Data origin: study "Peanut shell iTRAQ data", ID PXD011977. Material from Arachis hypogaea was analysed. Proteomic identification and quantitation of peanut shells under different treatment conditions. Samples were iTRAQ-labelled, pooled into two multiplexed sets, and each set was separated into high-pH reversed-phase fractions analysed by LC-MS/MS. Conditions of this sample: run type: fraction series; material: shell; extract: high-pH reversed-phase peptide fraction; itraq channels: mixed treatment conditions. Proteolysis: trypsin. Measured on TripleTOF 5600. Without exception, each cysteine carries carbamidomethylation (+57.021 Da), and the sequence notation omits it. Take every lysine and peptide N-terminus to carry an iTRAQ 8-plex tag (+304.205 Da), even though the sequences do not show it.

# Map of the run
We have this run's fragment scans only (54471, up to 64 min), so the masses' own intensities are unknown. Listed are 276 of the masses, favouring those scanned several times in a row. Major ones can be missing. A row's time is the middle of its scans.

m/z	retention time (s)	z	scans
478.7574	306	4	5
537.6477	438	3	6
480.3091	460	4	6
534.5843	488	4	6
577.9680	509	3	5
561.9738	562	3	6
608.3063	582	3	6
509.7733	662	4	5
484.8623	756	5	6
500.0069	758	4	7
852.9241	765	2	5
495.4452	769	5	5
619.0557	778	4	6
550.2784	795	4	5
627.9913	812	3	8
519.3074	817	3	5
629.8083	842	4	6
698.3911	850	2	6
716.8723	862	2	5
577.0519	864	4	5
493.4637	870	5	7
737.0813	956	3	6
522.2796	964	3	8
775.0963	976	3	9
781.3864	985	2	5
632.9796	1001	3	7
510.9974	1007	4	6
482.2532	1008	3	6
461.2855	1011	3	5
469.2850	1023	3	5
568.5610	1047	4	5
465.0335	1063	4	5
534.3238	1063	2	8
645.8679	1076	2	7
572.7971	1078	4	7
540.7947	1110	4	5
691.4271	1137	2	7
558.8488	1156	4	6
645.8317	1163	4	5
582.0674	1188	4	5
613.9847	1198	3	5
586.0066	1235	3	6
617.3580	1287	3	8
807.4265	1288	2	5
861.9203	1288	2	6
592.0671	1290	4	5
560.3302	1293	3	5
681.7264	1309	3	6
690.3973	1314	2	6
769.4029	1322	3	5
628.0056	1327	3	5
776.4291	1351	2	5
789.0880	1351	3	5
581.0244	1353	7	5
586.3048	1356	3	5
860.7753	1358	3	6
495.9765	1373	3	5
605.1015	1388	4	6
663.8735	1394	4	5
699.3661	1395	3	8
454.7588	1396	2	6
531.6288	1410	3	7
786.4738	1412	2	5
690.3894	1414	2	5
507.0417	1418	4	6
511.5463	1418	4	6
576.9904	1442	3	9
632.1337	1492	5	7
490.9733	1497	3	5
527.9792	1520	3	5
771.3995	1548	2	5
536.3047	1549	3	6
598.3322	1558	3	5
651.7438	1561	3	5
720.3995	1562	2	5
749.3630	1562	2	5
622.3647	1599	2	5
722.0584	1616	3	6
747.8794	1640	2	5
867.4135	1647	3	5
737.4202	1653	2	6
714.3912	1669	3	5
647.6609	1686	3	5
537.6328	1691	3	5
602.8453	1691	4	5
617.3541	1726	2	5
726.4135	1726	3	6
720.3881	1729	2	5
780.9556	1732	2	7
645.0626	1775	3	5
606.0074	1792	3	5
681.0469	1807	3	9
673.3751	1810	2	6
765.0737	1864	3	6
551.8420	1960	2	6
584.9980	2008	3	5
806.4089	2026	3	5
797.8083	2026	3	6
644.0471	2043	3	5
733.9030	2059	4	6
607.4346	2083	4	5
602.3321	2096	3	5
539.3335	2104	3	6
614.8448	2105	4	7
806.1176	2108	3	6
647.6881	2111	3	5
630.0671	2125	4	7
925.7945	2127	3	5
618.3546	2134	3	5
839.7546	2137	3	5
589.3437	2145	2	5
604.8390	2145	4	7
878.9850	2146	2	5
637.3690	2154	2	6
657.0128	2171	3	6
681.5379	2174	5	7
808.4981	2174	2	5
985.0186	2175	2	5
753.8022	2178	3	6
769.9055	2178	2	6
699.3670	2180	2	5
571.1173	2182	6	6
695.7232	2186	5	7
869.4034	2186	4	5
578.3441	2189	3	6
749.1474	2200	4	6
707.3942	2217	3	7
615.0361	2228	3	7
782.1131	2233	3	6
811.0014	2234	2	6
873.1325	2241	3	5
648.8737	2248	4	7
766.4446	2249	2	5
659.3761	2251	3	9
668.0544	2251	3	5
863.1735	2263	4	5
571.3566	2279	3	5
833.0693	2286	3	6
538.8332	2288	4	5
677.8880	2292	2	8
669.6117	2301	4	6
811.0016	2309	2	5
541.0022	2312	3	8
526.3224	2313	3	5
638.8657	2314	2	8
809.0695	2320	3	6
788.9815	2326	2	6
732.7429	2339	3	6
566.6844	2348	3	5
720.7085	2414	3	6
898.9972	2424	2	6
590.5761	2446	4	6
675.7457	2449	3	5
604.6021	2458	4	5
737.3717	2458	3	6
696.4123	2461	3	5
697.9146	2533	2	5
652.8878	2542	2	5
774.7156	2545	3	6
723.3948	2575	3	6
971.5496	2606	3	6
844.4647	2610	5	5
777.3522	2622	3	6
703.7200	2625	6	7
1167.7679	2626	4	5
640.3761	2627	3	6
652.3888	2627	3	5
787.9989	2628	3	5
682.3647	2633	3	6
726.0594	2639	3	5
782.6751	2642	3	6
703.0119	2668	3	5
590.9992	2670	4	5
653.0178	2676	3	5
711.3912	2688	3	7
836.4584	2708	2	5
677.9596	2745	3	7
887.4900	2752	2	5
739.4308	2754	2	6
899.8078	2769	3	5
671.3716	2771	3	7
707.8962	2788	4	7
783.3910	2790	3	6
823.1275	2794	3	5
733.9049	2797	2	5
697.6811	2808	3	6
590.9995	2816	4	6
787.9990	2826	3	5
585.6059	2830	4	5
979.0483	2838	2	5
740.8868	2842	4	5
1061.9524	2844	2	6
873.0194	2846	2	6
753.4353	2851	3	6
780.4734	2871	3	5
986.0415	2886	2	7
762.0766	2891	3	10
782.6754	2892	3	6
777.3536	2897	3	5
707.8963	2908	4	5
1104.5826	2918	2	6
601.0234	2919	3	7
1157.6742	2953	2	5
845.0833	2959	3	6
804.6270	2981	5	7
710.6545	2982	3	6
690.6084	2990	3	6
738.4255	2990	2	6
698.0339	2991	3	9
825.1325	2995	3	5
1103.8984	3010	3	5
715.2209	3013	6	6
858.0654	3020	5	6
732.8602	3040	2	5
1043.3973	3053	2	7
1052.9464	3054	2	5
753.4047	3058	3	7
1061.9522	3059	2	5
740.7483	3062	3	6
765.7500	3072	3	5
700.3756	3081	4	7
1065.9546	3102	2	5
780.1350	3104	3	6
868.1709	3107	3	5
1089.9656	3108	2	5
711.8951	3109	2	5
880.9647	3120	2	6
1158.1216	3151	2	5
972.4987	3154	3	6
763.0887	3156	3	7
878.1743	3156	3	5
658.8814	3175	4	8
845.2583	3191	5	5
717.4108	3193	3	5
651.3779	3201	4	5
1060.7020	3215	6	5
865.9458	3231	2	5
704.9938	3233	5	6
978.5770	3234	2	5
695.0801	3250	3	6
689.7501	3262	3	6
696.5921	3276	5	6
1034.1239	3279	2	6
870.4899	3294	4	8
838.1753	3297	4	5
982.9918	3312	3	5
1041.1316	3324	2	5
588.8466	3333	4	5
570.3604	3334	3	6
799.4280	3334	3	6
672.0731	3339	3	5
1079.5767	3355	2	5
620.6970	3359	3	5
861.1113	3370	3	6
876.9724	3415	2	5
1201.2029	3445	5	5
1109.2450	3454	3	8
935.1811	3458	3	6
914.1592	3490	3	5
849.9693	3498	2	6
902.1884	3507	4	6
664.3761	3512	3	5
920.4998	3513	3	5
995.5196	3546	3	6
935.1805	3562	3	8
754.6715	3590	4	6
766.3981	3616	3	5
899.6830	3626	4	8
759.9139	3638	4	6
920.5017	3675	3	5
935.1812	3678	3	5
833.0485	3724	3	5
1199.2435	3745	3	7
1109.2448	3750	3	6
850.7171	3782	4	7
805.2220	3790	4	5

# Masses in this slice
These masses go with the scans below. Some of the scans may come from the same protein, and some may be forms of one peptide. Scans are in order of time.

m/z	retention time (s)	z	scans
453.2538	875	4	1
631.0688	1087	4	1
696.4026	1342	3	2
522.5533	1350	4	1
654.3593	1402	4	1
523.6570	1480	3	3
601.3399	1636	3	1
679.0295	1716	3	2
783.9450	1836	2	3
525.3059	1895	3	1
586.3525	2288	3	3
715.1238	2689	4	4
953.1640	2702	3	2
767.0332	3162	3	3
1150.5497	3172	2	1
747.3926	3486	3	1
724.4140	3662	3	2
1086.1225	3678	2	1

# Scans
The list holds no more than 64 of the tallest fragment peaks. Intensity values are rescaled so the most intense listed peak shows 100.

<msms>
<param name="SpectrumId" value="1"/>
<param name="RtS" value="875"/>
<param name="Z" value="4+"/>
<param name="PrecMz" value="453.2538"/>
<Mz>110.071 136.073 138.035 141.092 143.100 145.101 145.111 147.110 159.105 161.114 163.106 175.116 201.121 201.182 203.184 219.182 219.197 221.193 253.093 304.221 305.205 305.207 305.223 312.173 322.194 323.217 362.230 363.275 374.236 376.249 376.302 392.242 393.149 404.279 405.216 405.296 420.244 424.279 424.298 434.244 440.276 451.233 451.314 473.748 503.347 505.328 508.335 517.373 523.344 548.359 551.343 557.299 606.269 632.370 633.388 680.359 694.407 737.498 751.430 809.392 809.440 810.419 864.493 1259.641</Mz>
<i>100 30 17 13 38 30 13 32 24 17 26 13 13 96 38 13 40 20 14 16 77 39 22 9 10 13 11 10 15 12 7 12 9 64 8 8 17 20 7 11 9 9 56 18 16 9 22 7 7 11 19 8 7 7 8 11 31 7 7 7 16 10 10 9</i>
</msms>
Peptide call: FVEAIHN[Deamidated]GEGK (confidence 0.95)
From: pyruvate decarboxylase (Ahy_A10g051169, A0A445BBS5)
Labelled peaks: y1 451.314 | y2 508.335 | y4 694.407 | y5 809.440 | y5^2+ 405.216 | y6^2+ 473.748 | y9 1259.641 | b2 551.343 | b4 751.430 | b10^2+ 680.359 | y8-NH3^2+ 557.299 | a1 424.279 | a2 523.344 | immonium H 110.071

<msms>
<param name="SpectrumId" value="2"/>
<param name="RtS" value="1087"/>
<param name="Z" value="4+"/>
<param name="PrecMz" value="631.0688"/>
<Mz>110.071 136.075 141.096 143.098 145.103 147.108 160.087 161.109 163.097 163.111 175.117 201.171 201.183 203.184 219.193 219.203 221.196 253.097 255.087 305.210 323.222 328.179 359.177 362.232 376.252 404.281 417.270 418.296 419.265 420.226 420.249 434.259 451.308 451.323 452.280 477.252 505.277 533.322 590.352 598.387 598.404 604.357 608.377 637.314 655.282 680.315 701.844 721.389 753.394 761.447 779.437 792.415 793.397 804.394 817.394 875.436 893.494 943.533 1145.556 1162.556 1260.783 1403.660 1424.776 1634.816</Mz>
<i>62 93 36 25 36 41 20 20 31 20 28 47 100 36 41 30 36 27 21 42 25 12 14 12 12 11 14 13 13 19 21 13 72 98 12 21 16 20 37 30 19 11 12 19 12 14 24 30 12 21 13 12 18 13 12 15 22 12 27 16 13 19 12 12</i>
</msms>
Peptide call: DGLMATHDQETEQYFK (confidence 0.99)
From: Phospholipase D alpha 1 (Ahy_B08g089413, A0A444XXV6)
Labelled peaks: y1 451.323 | y2 598.387 | y3 761.447 | b2 477.252 | b3 590.352 | b4 721.389 | b5 792.415 | b8 1145.556 | b9^2+ 637.314 | b10^2+ 701.844 | immonium H 110.071 | immonium Y 136.075

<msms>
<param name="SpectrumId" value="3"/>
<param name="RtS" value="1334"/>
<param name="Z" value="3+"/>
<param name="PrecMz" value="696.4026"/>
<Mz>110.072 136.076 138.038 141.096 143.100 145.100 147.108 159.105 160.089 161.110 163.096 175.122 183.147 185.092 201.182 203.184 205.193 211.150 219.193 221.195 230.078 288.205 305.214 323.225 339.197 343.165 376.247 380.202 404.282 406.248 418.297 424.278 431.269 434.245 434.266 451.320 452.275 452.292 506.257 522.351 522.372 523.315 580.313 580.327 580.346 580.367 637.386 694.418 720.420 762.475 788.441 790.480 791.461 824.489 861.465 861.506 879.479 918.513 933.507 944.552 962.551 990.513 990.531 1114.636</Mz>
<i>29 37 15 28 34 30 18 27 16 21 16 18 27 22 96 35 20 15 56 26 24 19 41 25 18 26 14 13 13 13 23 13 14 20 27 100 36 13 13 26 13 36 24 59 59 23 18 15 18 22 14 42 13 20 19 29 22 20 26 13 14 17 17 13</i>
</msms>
Peptide call: FAGPLATTSISTNAK (confidence 0.99)
From: Plastid lipid-associated protein/fibrillin conserved domain-containing protein (Ahy_A04g021162, A0A445DJV5)
Labelled peaks: y1 451.320 | y2 522.351 | y5 824.489 | b1 452.275 | b2 523.315 | b3 580.346 | b5 790.480 | b6 861.506 | b7 962.551 | y4-NH3 720.420 | b7-H2O 944.552 | a1 424.278 | a5 762.475 | tag ion 305.214

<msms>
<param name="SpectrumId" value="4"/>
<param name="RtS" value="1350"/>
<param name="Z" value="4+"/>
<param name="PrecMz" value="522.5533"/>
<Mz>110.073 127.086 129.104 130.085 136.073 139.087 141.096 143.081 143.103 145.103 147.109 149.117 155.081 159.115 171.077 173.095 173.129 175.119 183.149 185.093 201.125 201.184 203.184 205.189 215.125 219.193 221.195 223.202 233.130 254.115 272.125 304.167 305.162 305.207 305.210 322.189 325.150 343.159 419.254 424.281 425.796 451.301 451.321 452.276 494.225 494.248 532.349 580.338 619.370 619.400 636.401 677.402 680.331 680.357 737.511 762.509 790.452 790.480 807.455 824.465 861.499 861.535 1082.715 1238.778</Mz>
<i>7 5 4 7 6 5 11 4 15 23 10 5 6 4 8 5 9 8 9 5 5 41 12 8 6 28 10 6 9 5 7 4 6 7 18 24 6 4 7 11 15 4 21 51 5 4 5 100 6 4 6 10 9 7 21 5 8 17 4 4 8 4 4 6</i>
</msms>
The same neutral mass as scan 3, in a different charge state and at about the same time. Recurring here: that scan's b1, b3, b5, b6 and y1.
Peptide call: FAGPLATTSISTNAK (confidence 0.99)
From: Plastid lipid-associated protein/fibrillin conserved domain-containing protein (Ahy_A04g021162, A0A445DJV5)
Labelled peaks: y1 451.321 | y3 636.401 | y5 824.465 | b1 452.276 | b3 580.338 | b4 677.402 | b5 790.480 | b6 861.499 | y3-NH3 619.370 | y5-NH3 807.455 | a1 424.281 | tag ion 305.210

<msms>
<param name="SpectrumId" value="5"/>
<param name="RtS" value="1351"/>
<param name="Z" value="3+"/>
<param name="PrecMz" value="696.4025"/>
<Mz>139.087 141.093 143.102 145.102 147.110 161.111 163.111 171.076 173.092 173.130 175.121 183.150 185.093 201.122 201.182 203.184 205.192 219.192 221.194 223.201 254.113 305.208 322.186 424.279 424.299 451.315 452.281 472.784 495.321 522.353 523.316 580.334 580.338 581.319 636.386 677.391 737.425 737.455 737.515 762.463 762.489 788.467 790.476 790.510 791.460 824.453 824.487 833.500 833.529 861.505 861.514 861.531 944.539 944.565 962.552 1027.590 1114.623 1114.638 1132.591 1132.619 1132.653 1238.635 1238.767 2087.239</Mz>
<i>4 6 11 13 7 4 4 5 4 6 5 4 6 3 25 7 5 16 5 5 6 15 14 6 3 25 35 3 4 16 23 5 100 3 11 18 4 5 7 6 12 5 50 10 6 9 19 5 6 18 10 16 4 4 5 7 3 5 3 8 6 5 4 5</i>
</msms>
The same precursor as scan 3 and at about the same time. Shared peaks include that scan's b2, b3, b5, b6, b7, y1, y2 and y5.
Peptide call: FAGPLATTSISTNAK (confidence 0.99)
From: Plastid lipid-associated protein/fibrillin conserved domain-containing protein (Ahy_A04g021162, A0A445DJV5)
Labelled peaks: y1 451.315 | y2 522.353 | y3 636.386 | y4 737.455 | y5 824.487 | b1 452.281 | b2 523.316 | b3 580.338 | b4 677.391 | b5 790.476 | b6 861.514 | b7 962.552 | b7-H2O 944.539 | b9-H2O 1132.619 | a1 424.279 | a2 495.321 | int(AT) 173.092 | int(SI-CO) 173.130 | int(SI) 201.122

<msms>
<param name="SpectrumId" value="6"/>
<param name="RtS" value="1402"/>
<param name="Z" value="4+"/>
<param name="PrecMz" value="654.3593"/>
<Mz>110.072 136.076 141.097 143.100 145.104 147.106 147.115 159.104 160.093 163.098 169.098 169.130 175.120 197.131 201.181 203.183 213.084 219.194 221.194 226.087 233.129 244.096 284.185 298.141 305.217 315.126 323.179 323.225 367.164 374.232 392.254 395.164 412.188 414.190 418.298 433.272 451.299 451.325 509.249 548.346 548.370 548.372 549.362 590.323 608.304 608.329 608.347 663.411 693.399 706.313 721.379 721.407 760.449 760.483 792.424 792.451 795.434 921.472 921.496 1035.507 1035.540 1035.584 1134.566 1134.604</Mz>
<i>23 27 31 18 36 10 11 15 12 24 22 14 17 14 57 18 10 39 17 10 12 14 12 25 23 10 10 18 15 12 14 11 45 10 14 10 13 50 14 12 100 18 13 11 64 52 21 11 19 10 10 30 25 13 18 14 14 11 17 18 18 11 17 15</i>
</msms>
Peptide call: STDIAENVPAENPVIPDPK (confidence 0.99)
From: TBC1 domain family member 15 (Ahy_B01g055356, A0A445AW06)
Labelled peaks: y1 451.325 | y2 548.370 | y3 663.411 | y4 760.449 | b1 392.254 | b3 608.329 | b4 721.407 | b5 792.451 | b6 921.472 | b7 1035.540 | b8 1134.604 | b3-H2O 590.323 | int(PAE) 298.141 | int(PAEN) 412.188 | tag ion 305.217

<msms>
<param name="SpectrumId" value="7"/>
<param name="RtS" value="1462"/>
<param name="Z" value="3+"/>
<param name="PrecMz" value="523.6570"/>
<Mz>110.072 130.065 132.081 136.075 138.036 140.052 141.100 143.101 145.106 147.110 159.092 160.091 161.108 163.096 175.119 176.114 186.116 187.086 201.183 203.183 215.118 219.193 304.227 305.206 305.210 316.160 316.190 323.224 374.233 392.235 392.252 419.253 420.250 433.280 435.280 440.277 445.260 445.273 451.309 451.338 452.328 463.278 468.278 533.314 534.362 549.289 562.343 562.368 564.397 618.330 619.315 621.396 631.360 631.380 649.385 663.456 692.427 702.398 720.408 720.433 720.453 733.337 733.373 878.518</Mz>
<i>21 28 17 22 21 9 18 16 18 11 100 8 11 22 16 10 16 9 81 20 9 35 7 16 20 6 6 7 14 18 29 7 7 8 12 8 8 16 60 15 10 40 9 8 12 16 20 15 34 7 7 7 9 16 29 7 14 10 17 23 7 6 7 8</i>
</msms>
Peptide call: SAVSAWVIK (confidence 0.99)
From: Calcium-transporting ATPase (Ahy_A03g015502, A0A445E0J4)
Labelled peaks: y1 451.309 | y2 564.397 | y3 663.456 | b1 392.252 | b2 463.278 | b3 562.343 | b4 649.385 | b5 720.408 | b2-H2O 445.273 | b4-H2O 631.380 | b5-H2O 702.398 | a2 435.280 | a3 534.362 | immonium W 159.092 | tag ion 305.210

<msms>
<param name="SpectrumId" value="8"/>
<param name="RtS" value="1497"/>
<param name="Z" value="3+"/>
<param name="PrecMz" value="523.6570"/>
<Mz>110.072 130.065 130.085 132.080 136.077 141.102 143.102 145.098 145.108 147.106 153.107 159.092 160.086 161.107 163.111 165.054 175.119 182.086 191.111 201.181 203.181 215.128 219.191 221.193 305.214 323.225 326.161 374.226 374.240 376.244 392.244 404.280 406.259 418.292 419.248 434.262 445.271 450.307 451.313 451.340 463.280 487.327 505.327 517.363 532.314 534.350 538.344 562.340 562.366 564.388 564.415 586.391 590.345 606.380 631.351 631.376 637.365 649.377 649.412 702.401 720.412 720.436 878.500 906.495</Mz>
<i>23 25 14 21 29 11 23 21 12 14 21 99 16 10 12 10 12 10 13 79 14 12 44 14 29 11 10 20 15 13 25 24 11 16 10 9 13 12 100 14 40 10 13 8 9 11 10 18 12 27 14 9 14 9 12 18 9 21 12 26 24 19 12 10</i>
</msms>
Same precursor as scan 7. The peaks in common include that scan's b1, b2, b3, b4, b5, y1 and y2.
Peptide call: SAVSAWVIK (confidence 0.99)
From: Calcium-transporting ATPase (Ahy_A03g015502, A0A445E0J4)
Labelled peaks: y1 451.313 | y2 564.388 | b1 392.244 | b2 463.280 | b3 562.340 | b4 649.377 | b5 720.412 | b6 906.495 | b2-H2O 445.271 | b4-H2O 631.376 | b5-H2O 702.401 | a3 534.350 | a6 878.500 | immonium W 159.092

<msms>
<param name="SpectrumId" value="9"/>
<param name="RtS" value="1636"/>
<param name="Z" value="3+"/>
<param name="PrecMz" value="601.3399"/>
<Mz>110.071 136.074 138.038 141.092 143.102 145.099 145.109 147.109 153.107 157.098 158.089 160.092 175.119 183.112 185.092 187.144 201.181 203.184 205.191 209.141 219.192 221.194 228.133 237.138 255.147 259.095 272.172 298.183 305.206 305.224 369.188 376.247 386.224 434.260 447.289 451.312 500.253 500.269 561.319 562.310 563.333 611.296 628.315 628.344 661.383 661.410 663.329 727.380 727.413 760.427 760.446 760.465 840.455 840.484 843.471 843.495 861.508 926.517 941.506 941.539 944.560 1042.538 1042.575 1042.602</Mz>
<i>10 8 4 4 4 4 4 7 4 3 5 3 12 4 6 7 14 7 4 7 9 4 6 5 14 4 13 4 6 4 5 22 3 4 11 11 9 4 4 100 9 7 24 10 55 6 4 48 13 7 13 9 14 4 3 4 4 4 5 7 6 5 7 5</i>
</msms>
Peptide call: AADVVTTIVQNNPR (confidence 0.99)
From: TOG domain-containing protein (Ahy_A02g007134, A0A445EBJ3)
Labelled peaks: y1 175.119 | y2 272.172 | y4 500.253 | y5 628.315 | y6 727.380 | y7 840.455 | y8 941.506 | y9 1042.575 | b1 376.247 | b2 447.289 | b3 562.310 | b4 661.383 | b5 760.446 | b6 861.508 | y1-NH3 158.089 | y2-NH3 255.147 | y3-NH3 369.188 | y5-NH3 611.296 | b6-H2O 843.495 | int(VQ) 228.133

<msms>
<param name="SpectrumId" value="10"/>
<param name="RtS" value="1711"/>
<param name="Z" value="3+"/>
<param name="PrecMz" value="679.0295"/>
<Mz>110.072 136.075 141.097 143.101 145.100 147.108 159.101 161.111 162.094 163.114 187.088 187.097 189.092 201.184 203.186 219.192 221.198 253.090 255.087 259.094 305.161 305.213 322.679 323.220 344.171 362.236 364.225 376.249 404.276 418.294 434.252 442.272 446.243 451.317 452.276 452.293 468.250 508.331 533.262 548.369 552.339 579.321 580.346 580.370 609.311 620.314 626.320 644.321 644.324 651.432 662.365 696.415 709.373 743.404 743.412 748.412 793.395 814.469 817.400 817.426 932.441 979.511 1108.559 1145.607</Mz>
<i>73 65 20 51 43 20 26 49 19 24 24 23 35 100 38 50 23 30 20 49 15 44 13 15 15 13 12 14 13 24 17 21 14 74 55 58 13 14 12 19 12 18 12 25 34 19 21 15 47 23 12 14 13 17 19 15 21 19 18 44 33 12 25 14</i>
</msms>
Peptide call: HSDVFLVDHAWTFR picked at isotope +1 (confidence 0.40)
From: Tubulin--tyrosine ligase-like protein 12 SET-like domain-containing protein (Ahy_A03g013834, A0A445DWA4), if the peptide is right
Labelled peaks: y4 609.311 | y4^2+ 305.161 | y6 817.400 | y7 932.441 | b1 442.272 | b3 644.324 | b4 743.404 | b3-H2O 626.320 | immonium H 110.072 | tag ion 305.213

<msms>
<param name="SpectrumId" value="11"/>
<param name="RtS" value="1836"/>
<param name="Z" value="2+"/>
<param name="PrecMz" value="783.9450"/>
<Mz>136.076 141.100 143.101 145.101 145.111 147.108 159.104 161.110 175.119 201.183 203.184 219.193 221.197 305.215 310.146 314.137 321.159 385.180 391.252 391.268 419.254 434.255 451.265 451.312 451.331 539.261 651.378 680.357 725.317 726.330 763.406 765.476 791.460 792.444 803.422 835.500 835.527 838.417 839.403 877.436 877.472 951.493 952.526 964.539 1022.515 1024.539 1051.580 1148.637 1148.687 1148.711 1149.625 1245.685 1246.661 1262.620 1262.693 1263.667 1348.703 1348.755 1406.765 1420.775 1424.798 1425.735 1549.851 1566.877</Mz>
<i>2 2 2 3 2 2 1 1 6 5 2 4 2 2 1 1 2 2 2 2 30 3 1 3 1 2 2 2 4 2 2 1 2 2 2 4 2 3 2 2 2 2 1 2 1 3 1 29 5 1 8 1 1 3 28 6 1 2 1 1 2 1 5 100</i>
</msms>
Peptide call: NPSEAISILYR (confidence 0.99)
From: PCI domain-containing protein (Ahy_A10g047213, A0A445B200)
Labelled peaks: y1 175.119 | y3 451.265 | y5 651.378 | y7 835.500 | y8 964.539 | y9 1051.580 | y10 1148.637 | b1 419.254 | b5 803.422 | y2-NH3 321.159 | a1 391.268 | p 1566.877 | int(PSE) 314.137 | immonium Y 136.076

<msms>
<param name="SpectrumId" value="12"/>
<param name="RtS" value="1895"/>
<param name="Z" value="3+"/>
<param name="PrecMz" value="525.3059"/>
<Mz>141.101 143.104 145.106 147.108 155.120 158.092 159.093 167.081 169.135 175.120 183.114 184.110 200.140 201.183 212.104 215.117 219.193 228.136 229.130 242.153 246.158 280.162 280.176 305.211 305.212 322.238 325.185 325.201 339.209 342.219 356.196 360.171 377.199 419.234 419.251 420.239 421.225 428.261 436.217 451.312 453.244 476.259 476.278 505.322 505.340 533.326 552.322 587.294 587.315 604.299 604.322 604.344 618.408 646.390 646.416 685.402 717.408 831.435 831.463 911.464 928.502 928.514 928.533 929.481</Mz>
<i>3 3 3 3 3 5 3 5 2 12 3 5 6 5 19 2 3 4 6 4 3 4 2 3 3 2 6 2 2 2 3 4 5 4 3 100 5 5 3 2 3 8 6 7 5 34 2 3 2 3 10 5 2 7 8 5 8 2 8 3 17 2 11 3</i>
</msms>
Peptide call: DIIPNIQVMAR (confidence 0.99)
From: Calcium-transporting ATPase (Ahy_A03g015502, A0A445E0J4)
Labelled peaks: y1 175.120 | y2 246.158 | y3 377.199 | y4 476.259 | y5 604.322 | y6 717.408 | y7 831.463 | y8 928.502 | b1 420.239 | b2 533.326 | b3 646.416 | y1-NH3 158.092 | y2-NH3 229.130 | y3-NH3 360.171 | y5-NH3 587.294 | y8-NH3 911.464 | a2 505.322 | a3 618.408 | int(PN-CO) 184.110 | int(NI-CO) 200.140 | int(PN) 212.104 | int(NI) 228.136 | int(IQ) 242.153 | int(NIQ) 356.196 | tag ion 305.212

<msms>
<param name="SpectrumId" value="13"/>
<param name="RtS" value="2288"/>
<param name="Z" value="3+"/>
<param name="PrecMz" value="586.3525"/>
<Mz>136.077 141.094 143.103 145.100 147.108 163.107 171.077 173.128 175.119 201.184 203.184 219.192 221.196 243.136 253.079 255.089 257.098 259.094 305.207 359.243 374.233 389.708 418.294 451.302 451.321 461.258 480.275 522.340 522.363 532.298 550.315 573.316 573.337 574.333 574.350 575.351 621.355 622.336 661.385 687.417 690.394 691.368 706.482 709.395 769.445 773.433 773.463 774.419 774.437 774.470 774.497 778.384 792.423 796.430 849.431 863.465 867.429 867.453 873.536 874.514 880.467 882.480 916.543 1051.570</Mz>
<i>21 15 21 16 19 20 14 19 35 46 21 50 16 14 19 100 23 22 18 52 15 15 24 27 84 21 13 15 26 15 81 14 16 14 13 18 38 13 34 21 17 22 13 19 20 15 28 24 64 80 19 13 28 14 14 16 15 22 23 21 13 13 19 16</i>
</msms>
Peptide call: DAAFSALAAIAK (confidence 0.90)
From: Protein MOR1 (Ahy_B09g098874, A0A444XT78)
Labelled peaks: y1 451.321 | y2 522.363 | y4 706.482 | b4 709.395 | b5 796.430 | b6 867.453 | b8 1051.570 | b4-H2O 691.368 | b6-H2O 849.431

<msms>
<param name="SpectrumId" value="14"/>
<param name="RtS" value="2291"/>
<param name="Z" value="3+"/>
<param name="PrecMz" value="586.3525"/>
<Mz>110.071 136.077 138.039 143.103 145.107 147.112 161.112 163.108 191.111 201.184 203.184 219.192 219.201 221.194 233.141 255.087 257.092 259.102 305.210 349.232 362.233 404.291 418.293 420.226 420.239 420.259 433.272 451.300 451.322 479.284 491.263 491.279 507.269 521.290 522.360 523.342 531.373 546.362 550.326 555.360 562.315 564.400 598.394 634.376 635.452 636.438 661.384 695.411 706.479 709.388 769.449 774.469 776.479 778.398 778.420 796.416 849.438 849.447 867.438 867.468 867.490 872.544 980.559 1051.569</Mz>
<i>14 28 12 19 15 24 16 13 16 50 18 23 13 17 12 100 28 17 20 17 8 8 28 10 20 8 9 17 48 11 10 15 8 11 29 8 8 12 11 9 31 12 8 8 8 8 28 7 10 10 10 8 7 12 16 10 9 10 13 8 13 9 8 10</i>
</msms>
The same precursor as scan 13 and at about the same time. Shared peaks include scan 13's b4, b5, b6, b8, y1, y2 and y4.
Peptide call: DAAFSALAAIAK (confidence 0.99)
From: Protein MOR1 (Ahy_B09g098874, A0A444XT78)
Labelled peaks: y1 451.322 | y2 522.360 | y4 706.479 | b1 420.239 | b2 491.279 | b3 562.315 | b4 709.388 | b5 796.416 | b6 867.438 | b8 1051.569 | b5-H2O 778.398 | b6-H2O 849.438

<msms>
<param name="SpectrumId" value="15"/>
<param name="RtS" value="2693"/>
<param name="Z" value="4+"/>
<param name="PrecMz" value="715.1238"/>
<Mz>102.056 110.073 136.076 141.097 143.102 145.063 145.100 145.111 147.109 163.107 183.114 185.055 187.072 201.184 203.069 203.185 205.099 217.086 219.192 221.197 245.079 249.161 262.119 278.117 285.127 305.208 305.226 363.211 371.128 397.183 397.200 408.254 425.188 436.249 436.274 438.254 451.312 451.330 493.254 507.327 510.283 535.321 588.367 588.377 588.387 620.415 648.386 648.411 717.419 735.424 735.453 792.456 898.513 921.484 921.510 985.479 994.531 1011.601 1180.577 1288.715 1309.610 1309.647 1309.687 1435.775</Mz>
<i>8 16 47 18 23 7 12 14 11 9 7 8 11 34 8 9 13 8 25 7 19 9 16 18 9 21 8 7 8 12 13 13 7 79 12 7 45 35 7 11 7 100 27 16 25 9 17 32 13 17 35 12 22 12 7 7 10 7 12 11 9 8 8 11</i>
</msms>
Peptide call: MVLSGEGSDEIFGGYLYFHK (confidence 0.99)
From: Asparagine synthetase [glutamine-hydrolyzing] (Ahy_B01g051735, A0A445AMV9)
Labelled peaks: y1 451.312 | y2 588.377 | y3 735.453 | y4 898.513 | y5 1011.601 | y8 1288.715 | y9 1435.775 | b1 436.249 | b2 535.321 | b3 648.411 | b4 735.424 | b5 792.456 | b6 921.510 | b9 1180.577 | b10 1309.610 | b4-H2O 717.419 | a1 408.254 | a2 507.327 | a3 620.415 | int(GE) 187.072 | int(DE) 245.079 | int(FGG) 262.119 | immonium E 102.056 | immonium H 110.073 | immonium Y 136.076

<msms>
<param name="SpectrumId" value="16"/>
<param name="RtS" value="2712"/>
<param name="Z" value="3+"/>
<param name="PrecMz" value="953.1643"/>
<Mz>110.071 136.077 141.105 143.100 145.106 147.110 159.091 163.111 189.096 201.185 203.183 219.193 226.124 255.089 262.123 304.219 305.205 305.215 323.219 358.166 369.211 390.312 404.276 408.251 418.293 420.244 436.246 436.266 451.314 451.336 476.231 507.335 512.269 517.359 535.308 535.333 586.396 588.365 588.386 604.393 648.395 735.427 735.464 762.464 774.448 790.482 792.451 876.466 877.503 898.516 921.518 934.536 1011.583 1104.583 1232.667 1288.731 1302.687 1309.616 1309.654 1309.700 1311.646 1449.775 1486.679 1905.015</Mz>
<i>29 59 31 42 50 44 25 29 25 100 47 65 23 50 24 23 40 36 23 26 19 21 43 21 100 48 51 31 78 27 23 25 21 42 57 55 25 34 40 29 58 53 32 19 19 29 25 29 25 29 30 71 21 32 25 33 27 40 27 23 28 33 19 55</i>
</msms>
The same neutral mass as scan 15, at another charge and at about the same time. Shared peaks include that scan's b4, b5, b6, b10, y1, y2, y4 and y5.
Peptide call: MVLSGEGSDEIFGGYLYFHK (confidence 0.99)
From: Asparagine synthetase [glutamine-hydrolyzing] (Ahy_B01g051735, A0A445AMV9)
Labelled peaks: y1 451.314 | y2 588.386 | y4 898.516 | y5 1011.583 | b1 436.246 | b2 535.308 | b3 648.395 | b4 735.427 | b5 792.451 | b6 921.518 | b10 1309.616 | b5-H2O 774.448 | a1 408.251 | a2 507.335 | immonium H 110.071 | immonium Y 136.077

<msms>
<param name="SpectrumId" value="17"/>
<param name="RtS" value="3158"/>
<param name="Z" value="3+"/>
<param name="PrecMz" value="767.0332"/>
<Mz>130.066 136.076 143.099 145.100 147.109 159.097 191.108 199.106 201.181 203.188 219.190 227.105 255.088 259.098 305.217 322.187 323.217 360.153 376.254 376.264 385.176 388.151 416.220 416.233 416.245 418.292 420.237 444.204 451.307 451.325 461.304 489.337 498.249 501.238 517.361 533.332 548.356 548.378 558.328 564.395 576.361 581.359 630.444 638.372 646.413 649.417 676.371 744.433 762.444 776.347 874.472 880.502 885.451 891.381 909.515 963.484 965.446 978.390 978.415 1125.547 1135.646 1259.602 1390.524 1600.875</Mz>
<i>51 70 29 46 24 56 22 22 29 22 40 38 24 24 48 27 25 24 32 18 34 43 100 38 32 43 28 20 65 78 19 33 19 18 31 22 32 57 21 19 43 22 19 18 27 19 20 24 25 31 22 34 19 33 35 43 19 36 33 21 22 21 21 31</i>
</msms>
Peptide call: ALSWFPEWSN[Deamidated]NMDPSGR (confidence 0.85) / ALSWFPEWSNN[Deamidated]MDPSGR (confidence 0.10)
The fragments leave the site open.
From: Asparagine synthetase [glutamine-hydrolyzing] (Ahy_B01g051735, A0A445AMV9)
Labelled peaks for the first candidate: y4 416.220 | y7 776.347 | y9 978.390 | b1 376.254 | b2 489.337 | b3 576.361 | b4 762.444 | b5 909.515 | b4-H2O 744.433 | a3 548.378

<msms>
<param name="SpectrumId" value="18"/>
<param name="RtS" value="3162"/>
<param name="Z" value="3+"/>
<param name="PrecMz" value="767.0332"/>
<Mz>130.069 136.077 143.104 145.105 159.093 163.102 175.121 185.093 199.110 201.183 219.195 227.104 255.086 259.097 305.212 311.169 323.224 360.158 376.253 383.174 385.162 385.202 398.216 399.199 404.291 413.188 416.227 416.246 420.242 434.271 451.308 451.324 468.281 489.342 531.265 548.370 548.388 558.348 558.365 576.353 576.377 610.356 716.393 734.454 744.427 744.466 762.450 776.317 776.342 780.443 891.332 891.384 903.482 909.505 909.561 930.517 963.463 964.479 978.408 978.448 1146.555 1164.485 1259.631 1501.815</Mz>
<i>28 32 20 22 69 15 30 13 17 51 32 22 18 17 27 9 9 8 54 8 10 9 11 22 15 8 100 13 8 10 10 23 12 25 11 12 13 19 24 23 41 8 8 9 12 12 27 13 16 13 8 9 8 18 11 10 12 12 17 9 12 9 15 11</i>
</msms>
The same precursor as scan 17 and at about the same time. Recurring here: that scan's b1, b2, b4, b5, y4, y7 and y9.
Peptide call: ALSWFPEWSN[Deamidated]NMDPSGR (confidence 0.98)
From: Asparagine synthetase [glutamine-hydrolyzing] (Ahy_B01g051735, A0A445AMV9)
Labelled peaks: y1 175.121 | y4 416.227 | y5 531.265 | y7 776.342 | y8 891.384 | y9 978.408 | y10 1164.485 | b1 376.253 | b2 489.342 | b3 576.377 | b4 762.450 | b5 909.505 | y4-H2O 398.216 | y4-NH3 399.199 | b3-H2O 558.348 | b4-H2O 744.427 | a3 548.370 | a4 734.454 | int(PS) 185.093 | int(PE-CO) 199.110 | int(PE) 227.104 | int(PEW) 413.188 | immonium W 159.093

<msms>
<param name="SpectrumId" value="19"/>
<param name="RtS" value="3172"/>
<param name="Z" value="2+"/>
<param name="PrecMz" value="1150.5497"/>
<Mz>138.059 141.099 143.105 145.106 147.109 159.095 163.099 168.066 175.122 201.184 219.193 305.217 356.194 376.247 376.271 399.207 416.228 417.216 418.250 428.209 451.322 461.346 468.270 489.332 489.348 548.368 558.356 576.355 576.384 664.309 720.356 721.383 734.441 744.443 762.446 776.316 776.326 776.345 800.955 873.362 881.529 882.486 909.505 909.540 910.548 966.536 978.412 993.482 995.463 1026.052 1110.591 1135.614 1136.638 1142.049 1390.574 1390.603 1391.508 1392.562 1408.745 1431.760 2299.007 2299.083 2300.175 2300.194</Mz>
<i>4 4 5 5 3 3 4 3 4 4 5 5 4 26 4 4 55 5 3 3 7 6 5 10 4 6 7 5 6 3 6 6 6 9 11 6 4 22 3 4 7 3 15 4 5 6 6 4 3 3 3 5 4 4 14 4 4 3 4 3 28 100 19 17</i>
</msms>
Peptide call: ALSWFPEWSN[Deamidated]NMDPSGR picked at isotope +1 (confidence 0.80) / ALSWFPEWSNNMDPSGR picked at isotope +2 (confidence 0.05)
A deamidated peptide is hard to tell from a heavier isotope of the unmodified one.
From: Asparagine synthetase [glutamine-hydrolyzing] (Ahy_B01g051735, A0A445AMV9)
Labelled peaks for the first candidate: y1 175.122 | y4 416.228 | y7 776.326 | y9 978.412 | y12 1390.574 | b1 376.247 | b2 489.332 | b3 576.355 | b4 762.446 | b5 909.505 | b7 1135.614 | b9 1408.745 | y8-H2O 873.362 | b3-H2O 558.356 | b4-H2O 744.443 | a2 461.346 | a3 548.368 | p 2299.083

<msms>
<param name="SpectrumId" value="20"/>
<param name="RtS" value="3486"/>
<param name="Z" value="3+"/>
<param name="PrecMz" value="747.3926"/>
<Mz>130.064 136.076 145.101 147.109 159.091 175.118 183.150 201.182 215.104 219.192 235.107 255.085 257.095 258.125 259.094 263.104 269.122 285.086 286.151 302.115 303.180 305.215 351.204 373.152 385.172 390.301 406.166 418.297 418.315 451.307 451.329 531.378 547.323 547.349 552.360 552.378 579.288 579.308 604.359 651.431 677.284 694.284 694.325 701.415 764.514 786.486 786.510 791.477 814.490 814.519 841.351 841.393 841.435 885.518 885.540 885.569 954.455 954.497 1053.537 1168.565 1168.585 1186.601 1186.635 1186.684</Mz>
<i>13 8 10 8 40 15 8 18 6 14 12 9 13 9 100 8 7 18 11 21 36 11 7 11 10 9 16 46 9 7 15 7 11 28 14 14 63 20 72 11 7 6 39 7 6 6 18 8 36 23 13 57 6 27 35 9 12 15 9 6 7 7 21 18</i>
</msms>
Peptide call: LEGPVAWDVLYNFEQR (confidence 0.90)
From: Phospholipase D alpha 1 (Ahy_B08g089413, A0A444XXV6)
Labelled peaks: y1 175.118 | y2 303.180 | y4 579.288 | b1 418.297 | b3 604.359 | b4 701.415 | y2-NH3 286.151 | a1 390.301 | int(AWD) 373.152 | immonium Y 136.076 | immonium W 159.091 | tag ion 305.215

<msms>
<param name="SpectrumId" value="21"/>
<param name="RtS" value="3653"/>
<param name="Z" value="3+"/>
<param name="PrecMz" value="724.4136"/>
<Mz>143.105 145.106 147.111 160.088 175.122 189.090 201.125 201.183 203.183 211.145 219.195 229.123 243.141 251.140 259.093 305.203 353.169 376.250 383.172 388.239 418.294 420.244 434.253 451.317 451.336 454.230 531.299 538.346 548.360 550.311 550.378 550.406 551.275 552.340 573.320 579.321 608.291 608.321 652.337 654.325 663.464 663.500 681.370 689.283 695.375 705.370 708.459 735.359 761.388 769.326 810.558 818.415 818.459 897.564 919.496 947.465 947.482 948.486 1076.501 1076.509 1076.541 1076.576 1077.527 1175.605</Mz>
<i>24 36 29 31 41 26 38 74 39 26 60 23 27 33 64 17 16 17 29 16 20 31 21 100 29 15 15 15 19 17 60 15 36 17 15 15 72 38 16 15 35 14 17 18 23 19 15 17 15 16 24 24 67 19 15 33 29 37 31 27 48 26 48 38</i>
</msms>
Peptide call: DMGPLEEVVSFLVK (confidence 0.99)
From: Photosynthetic NDH subunit of lumenal location 1 (Ahy_B09g099587, A0A444XV54)
Labelled peaks: y1 451.317 | y2 550.378 | y3 663.464 | y5 897.564 | y7^2+ 548.360 | b1 420.244 | b2 551.275 | b3 608.291 | b6 947.482 | b7 1076.509 | b8 1175.605

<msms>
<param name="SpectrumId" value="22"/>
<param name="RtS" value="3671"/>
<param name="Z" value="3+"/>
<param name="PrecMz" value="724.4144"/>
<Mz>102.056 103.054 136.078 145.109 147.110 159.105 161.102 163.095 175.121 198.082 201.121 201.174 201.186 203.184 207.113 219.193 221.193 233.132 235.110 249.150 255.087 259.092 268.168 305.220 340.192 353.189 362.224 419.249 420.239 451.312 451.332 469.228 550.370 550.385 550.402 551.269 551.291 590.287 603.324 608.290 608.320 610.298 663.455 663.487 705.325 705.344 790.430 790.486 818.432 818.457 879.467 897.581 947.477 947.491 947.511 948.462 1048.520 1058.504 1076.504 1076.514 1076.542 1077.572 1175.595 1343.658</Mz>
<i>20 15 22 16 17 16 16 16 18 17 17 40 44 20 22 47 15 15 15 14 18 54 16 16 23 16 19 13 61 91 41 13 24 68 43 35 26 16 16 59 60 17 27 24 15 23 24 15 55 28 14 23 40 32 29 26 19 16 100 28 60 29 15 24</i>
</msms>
Same precursor as scan 21 and at about the same time. Recurring here: that scan's b1, b3, b6, b7, b8, y1, y2 and y5.
Peptide call: DMGPLEEVVSFLVK (confidence 0.99)
From: Photosynthetic NDH subunit of lumenal location 1 (Ahy_B09g099587, A0A444XV54)
Labelled peaks: y1 451.312 | y2 550.385 | y5 897.581 | b1 420.239 | b2 551.291 | b3 608.290 | b4 705.344 | b5 818.432 | b6 947.477 | b7 1076.514 | b8 1175.595 | b3-H2O 590.287 | b7-H2O 1058.504 | b10-H2O 1343.658 | a7 1048.520 | int(PLEE) 469.228

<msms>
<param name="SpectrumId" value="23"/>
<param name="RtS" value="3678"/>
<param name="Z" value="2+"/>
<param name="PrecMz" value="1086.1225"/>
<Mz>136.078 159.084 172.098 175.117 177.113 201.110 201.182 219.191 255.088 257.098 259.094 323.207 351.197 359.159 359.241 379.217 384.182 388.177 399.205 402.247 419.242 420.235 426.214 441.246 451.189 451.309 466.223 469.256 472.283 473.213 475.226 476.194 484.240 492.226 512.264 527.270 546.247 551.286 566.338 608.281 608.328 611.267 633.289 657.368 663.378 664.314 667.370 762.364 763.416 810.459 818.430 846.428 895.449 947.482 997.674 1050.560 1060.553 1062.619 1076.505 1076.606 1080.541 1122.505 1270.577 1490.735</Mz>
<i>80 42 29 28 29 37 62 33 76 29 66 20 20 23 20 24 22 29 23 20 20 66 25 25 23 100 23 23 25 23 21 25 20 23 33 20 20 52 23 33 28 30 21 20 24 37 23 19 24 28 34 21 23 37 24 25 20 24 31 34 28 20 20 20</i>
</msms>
Same neutral mass as scan 22, at another charge and at about the same time. The peaks in common include that scan's b1, b2, b5, b6, b7 and y1.
Peptide call: DMGPLEEVVSFLVK (confidence 0.90)
From: Photosynthetic NDH subunit of lumenal location 1 (Ahy_B09g099587, A0A444XV54)
Labelled peaks: y1 451.309 | b1 420.235 | b2 551.286 | b5 818.430 | b6 947.482 | b7 1076.505 | b11-H2O 1490.735

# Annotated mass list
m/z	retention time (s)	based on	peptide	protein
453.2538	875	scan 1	FVEAIHN[Deamidated]GEGK	pyruvate decarboxylase (A0A445BBS5)
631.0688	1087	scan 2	DGLMATHDQETEQYFK	Phospholipase D alpha 1 (A0A444XXV6)
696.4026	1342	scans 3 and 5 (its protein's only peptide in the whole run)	FAGPLATTSISTNAK	Plastid lipid-associated protein/fibrillin conserved domain-containing protein (A0A445DJV5) (rests on one peptide)
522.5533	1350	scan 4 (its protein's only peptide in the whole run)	FAGPLATTSISTNAK	Plastid lipid-associated protein/fibrillin conserved domain-containing protein (A0A445DJV5) (rests on one peptide)
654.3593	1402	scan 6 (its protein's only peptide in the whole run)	STDIAENVPAENPVIPDPK	TBC1 domain family member 15 (A0A445AW06) (rests on one peptide)
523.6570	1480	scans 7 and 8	SAVSAWVIK	Calcium-transporting ATPase (A0A445E0J4)
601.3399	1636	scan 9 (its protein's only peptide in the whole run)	AADVVTTIVQNNPR	TOG domain-containing protein (A0A445EBJ3) (rests on one peptide)
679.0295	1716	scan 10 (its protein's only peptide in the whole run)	HSDVFLVDHAWTFR picked at isotope +1 (only a guess)	Tubulin--tyrosine ligase-like protein 12 SET-like domain-containing protein (A0A445DWA4), if the peptide is right (rests on one peptide)
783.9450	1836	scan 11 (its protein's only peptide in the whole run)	NPSEAISILYR	PCI domain-containing protein (A0A445B200) (rests on one peptide)
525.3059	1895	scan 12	DIIPNIQVMAR	Calcium-transporting ATPase (A0A445E0J4)
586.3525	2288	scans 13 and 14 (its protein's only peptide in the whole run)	DAAFSALAAIAK	Protein MOR1 (A0A444XT78) (rests on one peptide)
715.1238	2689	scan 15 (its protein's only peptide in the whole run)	MVLSGEGSDEIFGGYLYFHK	Asparagine synthetase [glutamine-hydrolyzing] (A0A445AMV9) (rests on one peptide)
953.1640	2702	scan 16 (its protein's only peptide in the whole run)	MVLSGEGSDEIFGGYLYFHK	Asparagine synthetase [glutamine-hydrolyzing] (A0A445AMV9) (rests on one peptide)
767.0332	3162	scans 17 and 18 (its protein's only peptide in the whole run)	ALSWFPEWSN[Deamidated]NMDPSGR	Asparagine synthetase [glutamine-hydrolyzing] (A0A445AMV9) (rests on one peptide)
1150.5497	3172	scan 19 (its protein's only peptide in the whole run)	ALSWFPEWSN[Deamidated]NMDPSGR picked at isotope +1 (uncertain)	Asparagine synthetase [glutamine-hydrolyzing] (A0A445AMV9) (rests on one peptide)
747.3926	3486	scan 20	LEGPVAWDVLYNFEQR	Phospholipase D alpha 1 (A0A444XXV6)
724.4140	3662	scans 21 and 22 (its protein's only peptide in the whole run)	DMGPLEEVVSFLVK	Photosynthetic NDH subunit of lumenal location 1 (A0A444XV54) (rests on one peptide)
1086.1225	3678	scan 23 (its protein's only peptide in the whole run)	DMGPLEEVVSFLVK	Photosynthetic NDH subunit of lumenal location 1 (A0A444XV54) (rests on one peptide)

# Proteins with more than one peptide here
- Scans 2 and 20: 2 peptides of Phospholipase D alpha 1 (Ahy_B08g089413, A0A444XXV6). These scans cover residues 413-428 and 1099-1114 of its 1627 residues.
- Scans 7, 8 and 12: 2 peptides of Calcium-transporting ATPase (Ahy_A03g015502, A0A445E0J4). These scans cover residues 25-33 and 722-732 of its 1039 residues.
- Scans 15, 16, 17, 18 and 19: 2 peptides of Asparagine synthetase [glutamine-hydrolyzing] (Ahy_B01g051735, A0A445AMV9). These scans cover residues 316-335 and 505-521 of its 564 residues.